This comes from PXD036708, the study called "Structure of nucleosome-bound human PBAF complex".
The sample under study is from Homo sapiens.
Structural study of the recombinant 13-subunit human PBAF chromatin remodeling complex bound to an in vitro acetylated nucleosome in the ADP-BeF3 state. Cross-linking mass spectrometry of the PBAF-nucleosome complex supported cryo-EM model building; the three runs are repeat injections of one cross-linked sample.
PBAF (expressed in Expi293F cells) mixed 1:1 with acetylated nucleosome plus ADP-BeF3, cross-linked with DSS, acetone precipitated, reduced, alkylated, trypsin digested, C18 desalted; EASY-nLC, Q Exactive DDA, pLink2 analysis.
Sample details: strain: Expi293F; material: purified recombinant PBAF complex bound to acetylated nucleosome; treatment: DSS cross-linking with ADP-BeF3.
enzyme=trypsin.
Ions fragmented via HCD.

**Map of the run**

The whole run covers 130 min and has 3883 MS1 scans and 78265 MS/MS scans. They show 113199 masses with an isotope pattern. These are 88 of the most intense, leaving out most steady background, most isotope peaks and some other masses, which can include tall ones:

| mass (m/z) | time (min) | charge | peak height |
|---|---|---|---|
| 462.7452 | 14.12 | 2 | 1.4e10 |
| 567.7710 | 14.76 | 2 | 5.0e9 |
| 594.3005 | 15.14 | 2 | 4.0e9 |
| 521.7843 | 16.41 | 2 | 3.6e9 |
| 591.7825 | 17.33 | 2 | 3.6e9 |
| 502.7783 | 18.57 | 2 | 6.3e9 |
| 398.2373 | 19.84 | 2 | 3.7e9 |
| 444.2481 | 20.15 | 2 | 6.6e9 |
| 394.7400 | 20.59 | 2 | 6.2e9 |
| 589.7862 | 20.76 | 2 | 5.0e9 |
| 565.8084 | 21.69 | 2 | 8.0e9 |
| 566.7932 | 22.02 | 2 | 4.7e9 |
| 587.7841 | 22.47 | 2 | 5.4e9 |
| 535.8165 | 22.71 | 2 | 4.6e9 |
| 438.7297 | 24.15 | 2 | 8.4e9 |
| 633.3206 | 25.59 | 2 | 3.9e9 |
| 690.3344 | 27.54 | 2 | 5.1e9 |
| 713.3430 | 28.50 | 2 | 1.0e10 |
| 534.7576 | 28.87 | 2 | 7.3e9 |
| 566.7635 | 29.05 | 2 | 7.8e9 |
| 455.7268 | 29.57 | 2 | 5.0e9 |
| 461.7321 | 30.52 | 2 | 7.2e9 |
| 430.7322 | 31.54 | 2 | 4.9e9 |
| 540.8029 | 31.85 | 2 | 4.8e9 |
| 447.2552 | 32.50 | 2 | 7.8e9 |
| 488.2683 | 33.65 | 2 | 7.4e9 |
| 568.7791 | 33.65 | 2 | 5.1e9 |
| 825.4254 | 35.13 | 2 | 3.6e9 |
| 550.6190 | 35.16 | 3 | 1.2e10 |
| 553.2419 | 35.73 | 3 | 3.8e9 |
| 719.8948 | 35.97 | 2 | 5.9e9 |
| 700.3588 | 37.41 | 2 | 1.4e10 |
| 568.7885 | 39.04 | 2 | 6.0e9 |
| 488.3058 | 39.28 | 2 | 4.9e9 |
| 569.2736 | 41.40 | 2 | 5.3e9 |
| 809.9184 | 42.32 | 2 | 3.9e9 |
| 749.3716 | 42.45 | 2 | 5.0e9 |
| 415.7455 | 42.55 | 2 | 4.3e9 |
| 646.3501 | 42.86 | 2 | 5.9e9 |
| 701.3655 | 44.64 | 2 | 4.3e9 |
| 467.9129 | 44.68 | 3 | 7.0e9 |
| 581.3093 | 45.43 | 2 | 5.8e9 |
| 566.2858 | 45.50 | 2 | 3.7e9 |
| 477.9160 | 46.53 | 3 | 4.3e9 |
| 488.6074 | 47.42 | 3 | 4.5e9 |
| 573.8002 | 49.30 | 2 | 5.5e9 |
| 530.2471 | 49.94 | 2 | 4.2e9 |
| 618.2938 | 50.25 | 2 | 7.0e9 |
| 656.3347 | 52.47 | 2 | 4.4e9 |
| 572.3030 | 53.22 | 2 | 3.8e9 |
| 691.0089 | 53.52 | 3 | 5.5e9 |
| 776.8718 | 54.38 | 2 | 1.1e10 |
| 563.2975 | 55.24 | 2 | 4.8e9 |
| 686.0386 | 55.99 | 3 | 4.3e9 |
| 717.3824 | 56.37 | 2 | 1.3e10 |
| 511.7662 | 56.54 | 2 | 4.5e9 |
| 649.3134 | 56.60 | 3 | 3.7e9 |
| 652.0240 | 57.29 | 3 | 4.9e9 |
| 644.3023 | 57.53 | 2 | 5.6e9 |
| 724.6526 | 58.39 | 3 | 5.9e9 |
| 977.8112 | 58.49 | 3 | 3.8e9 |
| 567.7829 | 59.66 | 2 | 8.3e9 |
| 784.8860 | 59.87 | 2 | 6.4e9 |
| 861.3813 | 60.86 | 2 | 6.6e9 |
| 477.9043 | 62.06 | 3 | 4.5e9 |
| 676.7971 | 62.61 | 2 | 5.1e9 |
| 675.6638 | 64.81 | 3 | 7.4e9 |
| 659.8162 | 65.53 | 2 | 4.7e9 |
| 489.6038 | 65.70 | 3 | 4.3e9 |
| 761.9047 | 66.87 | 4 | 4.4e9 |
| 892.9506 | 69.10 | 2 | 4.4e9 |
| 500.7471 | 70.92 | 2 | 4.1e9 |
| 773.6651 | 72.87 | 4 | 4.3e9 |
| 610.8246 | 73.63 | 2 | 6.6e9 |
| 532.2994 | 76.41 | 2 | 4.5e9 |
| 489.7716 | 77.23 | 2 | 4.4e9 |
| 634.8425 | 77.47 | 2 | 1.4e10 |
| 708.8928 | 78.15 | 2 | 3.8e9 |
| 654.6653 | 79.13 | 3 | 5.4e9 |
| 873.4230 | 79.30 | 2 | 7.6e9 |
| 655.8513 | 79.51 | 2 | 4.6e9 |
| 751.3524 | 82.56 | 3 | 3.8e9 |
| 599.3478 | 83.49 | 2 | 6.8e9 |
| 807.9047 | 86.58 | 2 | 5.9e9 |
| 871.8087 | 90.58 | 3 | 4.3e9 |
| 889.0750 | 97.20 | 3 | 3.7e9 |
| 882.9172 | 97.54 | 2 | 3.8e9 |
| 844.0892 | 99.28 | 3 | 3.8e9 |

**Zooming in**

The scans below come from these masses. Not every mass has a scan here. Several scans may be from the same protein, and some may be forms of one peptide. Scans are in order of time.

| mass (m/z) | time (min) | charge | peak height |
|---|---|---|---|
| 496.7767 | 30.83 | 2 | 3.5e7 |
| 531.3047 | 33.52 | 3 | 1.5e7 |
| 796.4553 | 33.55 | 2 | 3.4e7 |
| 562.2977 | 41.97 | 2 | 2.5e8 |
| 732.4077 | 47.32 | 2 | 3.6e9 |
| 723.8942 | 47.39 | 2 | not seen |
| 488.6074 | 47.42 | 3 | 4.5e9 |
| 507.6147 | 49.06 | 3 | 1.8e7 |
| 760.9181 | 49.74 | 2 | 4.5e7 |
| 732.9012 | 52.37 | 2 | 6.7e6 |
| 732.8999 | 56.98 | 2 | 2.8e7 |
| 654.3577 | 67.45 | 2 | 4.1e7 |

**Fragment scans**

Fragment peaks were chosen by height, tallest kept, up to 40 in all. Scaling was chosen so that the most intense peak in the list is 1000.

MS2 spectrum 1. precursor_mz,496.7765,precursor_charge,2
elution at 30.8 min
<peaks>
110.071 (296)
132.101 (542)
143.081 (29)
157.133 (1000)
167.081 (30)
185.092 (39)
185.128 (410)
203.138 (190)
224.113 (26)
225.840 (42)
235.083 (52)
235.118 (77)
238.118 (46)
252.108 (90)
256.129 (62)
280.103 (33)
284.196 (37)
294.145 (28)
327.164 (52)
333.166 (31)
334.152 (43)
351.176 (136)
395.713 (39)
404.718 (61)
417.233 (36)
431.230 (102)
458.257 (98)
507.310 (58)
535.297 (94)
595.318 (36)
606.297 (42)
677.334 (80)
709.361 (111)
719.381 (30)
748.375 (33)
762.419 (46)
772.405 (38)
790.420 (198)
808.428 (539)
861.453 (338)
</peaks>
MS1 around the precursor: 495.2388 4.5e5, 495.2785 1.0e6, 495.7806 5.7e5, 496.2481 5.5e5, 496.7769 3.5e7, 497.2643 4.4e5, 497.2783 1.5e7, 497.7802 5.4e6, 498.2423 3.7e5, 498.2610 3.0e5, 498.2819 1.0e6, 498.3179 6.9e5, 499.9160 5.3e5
Hits: {"AIVNHPSAAL": "99%"}
From: AT-rich interactive domain-containing protein 2 (ARID2, Q68CP9)
Annotation:
132.101,y_1
203.138,y_2
458.257,y_5
595.318,y_6
709.361,y_7
808.428,y_8
404.718,y_8^2
185.128,b_2
284.196,b_3
535.297,b_5
719.381,b_7
790.420,b_8
395.713,b_8^2
861.453,b_9
431.230,b_9^2
772.405,b_8-18
157.133,a_2
762.419,a_8
143.081,int. AA
167.081,int. PS-18
185.092,int. PS
224.113,int. NH-28
235.118,int. HP
238.118,int. PSA-18
252.108,int. NH
256.129,int. PSA
327.164,int. PSAA
351.176,int. VNH
110.071,H immonium

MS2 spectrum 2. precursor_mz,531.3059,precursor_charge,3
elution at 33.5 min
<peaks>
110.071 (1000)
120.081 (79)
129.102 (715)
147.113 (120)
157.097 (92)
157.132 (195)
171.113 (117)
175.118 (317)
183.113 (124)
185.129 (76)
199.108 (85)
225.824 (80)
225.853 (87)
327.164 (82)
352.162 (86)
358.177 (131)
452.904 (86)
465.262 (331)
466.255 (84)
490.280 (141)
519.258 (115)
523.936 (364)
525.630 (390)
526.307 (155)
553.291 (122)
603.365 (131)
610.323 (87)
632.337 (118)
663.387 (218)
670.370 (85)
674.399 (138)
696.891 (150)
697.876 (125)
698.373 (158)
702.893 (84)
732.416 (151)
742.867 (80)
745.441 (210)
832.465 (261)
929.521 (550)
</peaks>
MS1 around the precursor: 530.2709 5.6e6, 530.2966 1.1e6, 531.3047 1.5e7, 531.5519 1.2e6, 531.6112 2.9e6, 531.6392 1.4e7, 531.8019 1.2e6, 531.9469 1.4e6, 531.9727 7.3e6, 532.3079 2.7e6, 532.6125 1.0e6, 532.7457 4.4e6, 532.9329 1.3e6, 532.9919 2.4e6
Hits: {"KAIVNHPSAALMALR": "99%"}
From: AT-rich interactive domain-containing protein 2 (ARID2, Q68CP9)
Annotation:
175.118,y_1
490.280,y_4
603.365,y_5
674.399,y_6
745.441,y_7
832.465,y_8
929.521,y_9
465.262,y_9^2
696.891,y_13^2
732.416,y_14^2
663.387,b_6
183.113,b_2-17
525.630,precursor-17^3
157.132,int. AI-28
185.129,int. AI
327.164,int. PSAA
110.071,H immonium

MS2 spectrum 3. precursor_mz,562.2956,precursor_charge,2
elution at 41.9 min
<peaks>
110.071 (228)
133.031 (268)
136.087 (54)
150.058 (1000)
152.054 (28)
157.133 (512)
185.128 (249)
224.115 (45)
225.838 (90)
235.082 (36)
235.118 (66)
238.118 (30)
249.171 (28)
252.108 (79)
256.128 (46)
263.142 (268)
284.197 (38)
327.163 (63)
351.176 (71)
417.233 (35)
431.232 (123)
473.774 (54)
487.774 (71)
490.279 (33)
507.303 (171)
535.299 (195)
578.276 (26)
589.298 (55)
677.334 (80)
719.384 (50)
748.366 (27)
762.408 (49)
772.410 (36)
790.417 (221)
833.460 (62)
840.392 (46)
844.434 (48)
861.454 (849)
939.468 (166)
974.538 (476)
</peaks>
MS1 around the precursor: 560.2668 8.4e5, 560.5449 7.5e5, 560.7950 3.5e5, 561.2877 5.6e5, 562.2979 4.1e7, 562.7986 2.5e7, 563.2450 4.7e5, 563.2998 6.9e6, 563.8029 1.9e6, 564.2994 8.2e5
Compared with scan 1, the neutral mass is about 131.04 Da heavier. The peaks in common include that scan's b_2, b_3, b_5, b_7, b_8, b_9 and b_9^2. Shifted by that mass: that scan's y_1 to 263.142 (y_2 here), y_5 to 589.298 (y_6 here), y_7 to 840.392 (y_8 here), y_8 to 939.468 (y_9 here).
Hits: {"AIVNHPSAALM": "99%"}
From: AT-rich interactive domain-containing protein 2 (ARID2, Q68CP9)
Annotation:
150.058,y_1
263.142,y_2
589.298,y_6
840.392,y_8
939.468,y_9
185.128,b_2
284.197,b_3
535.299,b_5
719.384,b_7
790.417,b_8
861.454,b_9
431.232,b_9^2
974.538,b_10
487.774,b_10^2
772.410,b_8-18
844.434,b_9-17
157.133,a_2
507.303,a_5
833.460,a_9
224.115,int. NH-28
235.118,int. HP
238.118,int. PSA-18
252.108,int. NH
256.128,int. PSA
327.163,int. PSAA
351.176,int. VNH
110.071,H immonium

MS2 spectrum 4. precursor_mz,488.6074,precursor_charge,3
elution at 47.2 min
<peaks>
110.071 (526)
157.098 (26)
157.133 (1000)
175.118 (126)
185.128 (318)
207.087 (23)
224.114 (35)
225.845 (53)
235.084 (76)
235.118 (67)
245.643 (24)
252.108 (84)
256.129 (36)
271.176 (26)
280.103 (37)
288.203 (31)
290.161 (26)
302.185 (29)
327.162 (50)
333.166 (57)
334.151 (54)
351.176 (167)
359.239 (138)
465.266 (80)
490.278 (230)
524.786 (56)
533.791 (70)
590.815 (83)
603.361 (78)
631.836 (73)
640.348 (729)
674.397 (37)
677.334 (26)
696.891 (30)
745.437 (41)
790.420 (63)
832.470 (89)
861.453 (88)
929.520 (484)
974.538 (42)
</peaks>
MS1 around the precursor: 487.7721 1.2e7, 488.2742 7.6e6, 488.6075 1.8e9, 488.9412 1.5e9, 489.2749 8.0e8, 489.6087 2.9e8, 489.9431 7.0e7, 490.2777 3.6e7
Compared with scan 2, this peptide measures about 128.10 Da lighter. Shared peaks include that scan's y_4, y_5, y_6, y_7, y_8, y_9, y_9^2 and y_13^2.
Hits: {"AIVNHPSAALMALR": "99%"}
From: AT-rich interactive domain-containing protein 2 (ARID2, Q68CP9)
Annotation:
175.118,y_1
288.203,y_2
359.239,y_3
490.278,y_4
245.643,y_4^2
603.361,y_5
302.185,y_5^2
674.397,y_6
745.437,y_7
832.470,y_8
929.520,y_9
465.266,y_9^2
533.791,y_10^2
590.815,y_11^2
640.348,y_12^2
696.891,y_13^2
185.128,b_2
790.420,b_8
861.453,b_9
974.538,b_10
271.176,y_2-17
524.786,y_10-18^2
631.836,y_12-17^2
157.133,a_2
224.114,int. NH-28
235.118,int. HP
252.108,int. NH
256.129,int. PSA
327.162,int. PSAA
351.176,int. VNH
110.071,H immonium

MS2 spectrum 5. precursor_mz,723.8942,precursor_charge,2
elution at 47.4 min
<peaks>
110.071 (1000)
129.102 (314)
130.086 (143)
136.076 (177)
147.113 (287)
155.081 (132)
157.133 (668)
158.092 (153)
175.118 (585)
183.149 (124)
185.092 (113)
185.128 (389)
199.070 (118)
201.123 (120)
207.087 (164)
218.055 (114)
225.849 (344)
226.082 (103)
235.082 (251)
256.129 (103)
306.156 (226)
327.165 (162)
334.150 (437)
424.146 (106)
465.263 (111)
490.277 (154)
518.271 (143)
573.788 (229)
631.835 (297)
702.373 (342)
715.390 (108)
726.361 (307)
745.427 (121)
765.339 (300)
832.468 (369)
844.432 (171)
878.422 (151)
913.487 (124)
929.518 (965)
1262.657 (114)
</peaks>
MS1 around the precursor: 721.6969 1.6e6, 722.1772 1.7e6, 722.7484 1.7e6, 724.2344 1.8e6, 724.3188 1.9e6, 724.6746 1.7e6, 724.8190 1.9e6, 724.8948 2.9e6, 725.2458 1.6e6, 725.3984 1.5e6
Compared with scan 4, the neutral mass is about 17.03 Da lighter. The peaks in common include that scan's b_2, y_1, y_4, y_7, y_8, y_9 and y_9^2. Shifted by that mass, divided by the ion's charge: scan 4's b_9 to 844.432, y_12^2 to 631.835.
Hits: {"AIVN[Ammonia-loss]HPSAALMALR": "70%"}
From: AT-rich interactive domain-containing protein 2 (ARID2, Q68CP9), if the peptide is right
Annotation:
175.118,y_1
490.277,y_4
745.427,y_7
832.468,y_8
929.518,y_9
465.263,y_9^2
1262.657,y_12
631.835,y_12^2
185.128,b_2
518.271,b_5
844.432,b_9
158.092,y_1-17
573.788,y_11-17^2
157.133,a_2
715.390,precursor-17^2
185.092,int. PS
207.087,int. N[Ammonia-loss]H-28
235.082,int. N[Ammonia-loss]H
256.129,int. PSA
327.165,int. PSAA
334.150,int. VN[Ammonia-loss]H
110.071,H immonium

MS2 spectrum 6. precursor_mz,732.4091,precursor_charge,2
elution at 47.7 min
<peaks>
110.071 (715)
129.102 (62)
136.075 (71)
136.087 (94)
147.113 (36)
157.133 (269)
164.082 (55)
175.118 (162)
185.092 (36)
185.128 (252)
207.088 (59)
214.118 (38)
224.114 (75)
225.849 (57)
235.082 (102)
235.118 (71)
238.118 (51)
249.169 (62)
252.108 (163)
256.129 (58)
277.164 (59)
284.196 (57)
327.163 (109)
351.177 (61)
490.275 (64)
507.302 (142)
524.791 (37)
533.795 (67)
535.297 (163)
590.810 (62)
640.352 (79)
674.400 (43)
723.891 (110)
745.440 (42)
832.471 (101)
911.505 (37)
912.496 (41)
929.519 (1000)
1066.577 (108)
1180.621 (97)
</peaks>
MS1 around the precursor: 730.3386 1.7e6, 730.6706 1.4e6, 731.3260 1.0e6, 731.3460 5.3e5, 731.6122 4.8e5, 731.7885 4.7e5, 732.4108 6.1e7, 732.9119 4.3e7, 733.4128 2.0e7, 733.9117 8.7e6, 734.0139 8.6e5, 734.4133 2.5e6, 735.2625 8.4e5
The same neutral mass as scan 4, in a different charge state. Shared peaks include that scan's y_4, y_6, y_7, y_8, y_9, y_10^2, y_11^2 and y_12^2.
Hits: {"AIVNHPSAALMALR": "99%"}
From: AT-rich interactive domain-containing protein 2 (ARID2, Q68CP9)
Annotation:
175.118,y_1
490.275,y_4
674.400,y_6
745.440,y_7
832.471,y_8
929.519,y_9
1066.577,y_10
533.795,y_10^2
1180.621,y_11
590.810,y_11^2
640.352,y_12^2
185.128,b_2
284.196,b_3
535.297,b_5
911.505,y_9-18
912.496,y_9-17
524.791,y_10-18^2
157.133,a_2
507.302,a_5
723.891,precursor-17^2
185.092,int. PS
214.118,int. VN
224.114,int. NH-28
235.118,int. HP
238.118,int. PSA-18
252.108,int. NH
256.129,int. PSA
327.163,int. PSAA
351.177,int. VNH
110.071,H immonium

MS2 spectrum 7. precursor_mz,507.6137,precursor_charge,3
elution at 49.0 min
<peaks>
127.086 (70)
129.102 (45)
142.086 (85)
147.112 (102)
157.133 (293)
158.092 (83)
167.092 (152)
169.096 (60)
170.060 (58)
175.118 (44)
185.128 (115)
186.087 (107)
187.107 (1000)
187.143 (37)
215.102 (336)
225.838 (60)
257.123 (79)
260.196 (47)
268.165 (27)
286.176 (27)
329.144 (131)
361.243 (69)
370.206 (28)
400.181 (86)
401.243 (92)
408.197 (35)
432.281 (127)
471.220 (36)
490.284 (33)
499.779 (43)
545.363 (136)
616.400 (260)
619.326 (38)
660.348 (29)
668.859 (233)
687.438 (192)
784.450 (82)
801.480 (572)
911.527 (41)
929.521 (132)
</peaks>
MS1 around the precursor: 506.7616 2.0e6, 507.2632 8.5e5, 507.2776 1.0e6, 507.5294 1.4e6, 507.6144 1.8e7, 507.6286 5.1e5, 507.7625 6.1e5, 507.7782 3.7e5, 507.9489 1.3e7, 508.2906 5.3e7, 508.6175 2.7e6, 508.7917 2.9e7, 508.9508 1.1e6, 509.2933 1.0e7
Hits: {"AIVNH[Carbamidomethyl]PSAALMALR": "40%"}
From: AT-rich interactive domain-containing protein 2 (ARID2, Q68CP9), if the peptide is right
Annotation:
175.118,y_1
490.284,y_4
929.521,y_9
619.326,y_11^2
668.859,y_12^2
185.128,b_2
158.092,y_1-17
660.348,y_12-17^2
157.133,a_2

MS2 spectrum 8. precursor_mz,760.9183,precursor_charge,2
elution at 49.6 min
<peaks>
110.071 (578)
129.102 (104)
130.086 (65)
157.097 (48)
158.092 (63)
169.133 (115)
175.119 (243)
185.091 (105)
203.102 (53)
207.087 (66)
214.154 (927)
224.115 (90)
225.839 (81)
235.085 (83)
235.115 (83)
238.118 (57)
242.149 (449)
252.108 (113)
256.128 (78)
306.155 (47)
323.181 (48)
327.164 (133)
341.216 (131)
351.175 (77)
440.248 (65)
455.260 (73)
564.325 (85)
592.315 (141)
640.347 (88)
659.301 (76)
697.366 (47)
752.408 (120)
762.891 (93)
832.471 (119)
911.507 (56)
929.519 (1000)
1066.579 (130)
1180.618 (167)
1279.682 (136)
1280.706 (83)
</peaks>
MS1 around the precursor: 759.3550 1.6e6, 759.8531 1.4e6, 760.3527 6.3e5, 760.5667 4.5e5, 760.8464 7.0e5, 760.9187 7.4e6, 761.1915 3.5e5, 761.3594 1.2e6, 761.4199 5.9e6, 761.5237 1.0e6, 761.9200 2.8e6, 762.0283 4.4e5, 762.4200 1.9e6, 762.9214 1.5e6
Hits: {"[Carbamidomethyl]-AIVNHPSAALMALR": "35%"}
From: AT-rich interactive domain-containing protein 2 (ARID2, Q68CP9), if the peptide is right
Annotation:
175.119,y_1
832.471,y_8
929.519,y_9
1066.579,y_10
1180.618,y_11
1279.682,y_12
640.347,y_12^2
242.149,b_2
341.216,b_3
455.260,b_4
592.315,b_5
158.092,y_1-17
911.507,y_9-18
214.154,a_2
564.325,a_5
752.408,precursor-17^2
157.097,int. PS-28
185.091,int. PS
224.115,int. NH-28
238.118,int. PSA-18
252.108,int. NH
256.128,int. PSA
327.164,int. PSAA
351.175,int. VNH
440.248,int. PSAAL
110.071,H immonium

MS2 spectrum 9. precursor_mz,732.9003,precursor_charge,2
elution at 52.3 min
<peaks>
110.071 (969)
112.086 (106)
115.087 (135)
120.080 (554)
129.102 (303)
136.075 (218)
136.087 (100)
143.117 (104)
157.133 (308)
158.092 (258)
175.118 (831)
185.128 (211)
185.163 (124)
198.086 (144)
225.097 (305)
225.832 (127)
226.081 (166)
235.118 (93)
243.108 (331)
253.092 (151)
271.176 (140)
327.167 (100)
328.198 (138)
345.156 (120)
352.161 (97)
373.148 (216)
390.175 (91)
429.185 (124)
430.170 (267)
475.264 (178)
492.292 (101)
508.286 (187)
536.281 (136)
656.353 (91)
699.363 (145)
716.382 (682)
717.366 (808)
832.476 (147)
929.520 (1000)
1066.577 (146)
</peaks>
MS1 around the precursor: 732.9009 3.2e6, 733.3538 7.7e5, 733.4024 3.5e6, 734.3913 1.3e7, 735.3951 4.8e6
Relative to scan 6, this peptide measures about 0.98 Da heavier. The peaks in common include that scan's b_2, y_1, y_8, y_9 and y_10. Shifted by that mass: that scan's b_5 to 536.281.
Hits: {"AIVN[Deamidated]HPSAALMALR": "80%"}
From: AT-rich interactive domain-containing protein 2 (ARID2, Q68CP9), if the peptide is right
Annotation:
175.118,y_1
832.476,y_8
929.520,y_9
1066.577,y_10
185.128,b_2
536.281,b_5
158.092,y_1-17
271.176,y_2-17
157.133,a_2
508.286,a_5
327.167,int. PSAA
352.161,int. VN[Deamidated]H
110.071,H immonium
112.086,R-17 immonium

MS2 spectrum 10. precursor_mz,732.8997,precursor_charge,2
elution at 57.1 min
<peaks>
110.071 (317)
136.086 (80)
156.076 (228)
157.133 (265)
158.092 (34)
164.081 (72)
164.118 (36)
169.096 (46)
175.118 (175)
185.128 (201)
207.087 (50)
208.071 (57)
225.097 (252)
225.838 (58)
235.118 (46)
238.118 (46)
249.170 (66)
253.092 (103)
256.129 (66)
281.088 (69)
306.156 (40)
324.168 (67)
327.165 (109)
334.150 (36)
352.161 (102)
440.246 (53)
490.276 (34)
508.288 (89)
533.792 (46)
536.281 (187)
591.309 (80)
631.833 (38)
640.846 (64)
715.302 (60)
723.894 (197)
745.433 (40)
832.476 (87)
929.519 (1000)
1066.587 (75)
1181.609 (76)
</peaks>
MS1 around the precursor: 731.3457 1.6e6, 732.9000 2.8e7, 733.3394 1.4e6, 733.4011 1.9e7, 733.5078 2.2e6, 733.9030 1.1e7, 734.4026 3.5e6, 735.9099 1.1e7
Relative to scan 6, the neutral mass is about 0.98 Da heavier. Recurring here: scan 6's b_2, y_1, y_4, y_7, y_8, y_9, y_10 and y_10^2. Shifted by that mass, divided by the ion's charge: that scan's b_5 to 536.281, y_11 to 1181.609, y_11^2 to 591.309, y_12^2 to 640.846.
Hits: {"AIVN[Deamidated]HPSAALMALR": "99%"}
From: AT-rich interactive domain-containing protein 2 (ARID2, Q68CP9)
Annotation:
175.118,y_1
490.276,y_4
745.433,y_7
832.476,y_8
929.519,y_9
1066.587,y_10
533.792,y_10^2
1181.609,y_11
591.309,y_11^2
640.846,y_12^2
185.128,b_2
536.281,b_5
158.092,y_1-17
631.833,y_12-18^2
157.133,a_2
508.288,a_5
723.894,precursor-18^2
225.097,int. N[Deamidated]H-28
235.118,int. HP
238.118,int. PSA-18
253.092,int. N[Deamidated]H
256.129,int. PSA
327.165,int. PSAA
352.161,int. VN[Deamidated]H
440.246,int. PSAAL
110.071,H immonium

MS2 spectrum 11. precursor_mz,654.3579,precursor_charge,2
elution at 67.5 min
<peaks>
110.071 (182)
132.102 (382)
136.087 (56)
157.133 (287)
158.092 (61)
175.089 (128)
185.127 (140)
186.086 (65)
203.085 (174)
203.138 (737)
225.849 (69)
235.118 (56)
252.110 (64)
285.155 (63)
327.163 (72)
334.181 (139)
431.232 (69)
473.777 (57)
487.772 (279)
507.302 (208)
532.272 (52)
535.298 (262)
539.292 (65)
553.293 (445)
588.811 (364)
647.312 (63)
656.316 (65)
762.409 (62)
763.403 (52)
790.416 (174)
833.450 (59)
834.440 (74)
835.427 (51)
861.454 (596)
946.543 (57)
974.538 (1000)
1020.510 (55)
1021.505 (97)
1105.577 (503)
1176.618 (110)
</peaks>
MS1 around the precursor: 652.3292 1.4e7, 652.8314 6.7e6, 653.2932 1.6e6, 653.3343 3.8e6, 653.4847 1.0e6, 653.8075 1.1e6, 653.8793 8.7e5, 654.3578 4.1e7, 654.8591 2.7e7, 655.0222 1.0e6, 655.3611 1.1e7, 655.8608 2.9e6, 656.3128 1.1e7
Compared with scan 4, this peptide measures about 156.10 Da lighter. Recurring here: scan 4's b_2, b_8, b_9 and b_10. Shifted by that mass: scan 4's y_2 to 132.102 (y_1 here), y_3 to 203.138 (y_2 here), y_4 to 334.181 (y_3 here).
Hits: {"AIVNHPSAALMAL": "99%"}
From: AT-rich interactive domain-containing protein 2 (ARID2, Q68CP9)
Annotation:
132.102,y_1
203.138,y_2
334.181,y_3
185.127,b_2
535.298,b_5
790.416,b_8
861.454,b_9
431.232,b_9^2
974.538,b_10
487.772,b_10^2
1105.577,b_11
553.293,b_11^2
1176.618,b_12
588.811,b_12^2
157.133,a_2
507.302,a_5
946.543,a_10
175.089,int. MA-28
203.085,int. MA
235.118,int. HP
252.110,int. NH
327.163,int. PSAA
110.071,H immonium

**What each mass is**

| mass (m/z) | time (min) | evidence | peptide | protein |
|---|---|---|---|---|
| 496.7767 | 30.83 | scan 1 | AIVNHPSAAL | ARID2 |
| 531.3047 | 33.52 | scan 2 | KAIVNHPSAALMALR | ARID2 |
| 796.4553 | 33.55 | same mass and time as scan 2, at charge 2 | KAIVNHPSAALMALR | ARID2 |
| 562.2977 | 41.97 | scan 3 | AIVNHPSAALM | ARID2 |
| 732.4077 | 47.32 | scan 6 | AIVNHPSAALMALR | ARID2 |
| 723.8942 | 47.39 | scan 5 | AIVN[Ammonia-loss]HPSAALMALR (uncertain) | ARID2, if the peptide is right |
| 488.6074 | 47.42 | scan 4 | AIVNHPSAALMALR | ARID2 |
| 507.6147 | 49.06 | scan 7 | AIVNH[Carbamidomethyl]PSAALMALR (only a guess) | ARID2, if the peptide is right |
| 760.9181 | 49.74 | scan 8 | [Carbamidomethyl]-AIVNHPSAALMALR (only a guess) | ARID2, if the peptide is right |
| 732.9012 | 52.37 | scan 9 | AIVN[Deamidated]HPSAALMALR (uncertain) | ARID2, if the peptide is right |
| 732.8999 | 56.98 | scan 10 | AIVN[Deamidated]HPSAALMALR | ARID2 |
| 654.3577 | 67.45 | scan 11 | AIVNHPSAALMAL | ARID2 |

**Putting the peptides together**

- Scans 1, 2, 3, 4, 6, 10 and 11: 5 peptides of AT-rich interactive domain-containing protein 2 (ARID2, Q68CP9). These scans cover residues 1731-1745 of its 1835 residues. Scans 5, 7, 8 and 9 may belong here too.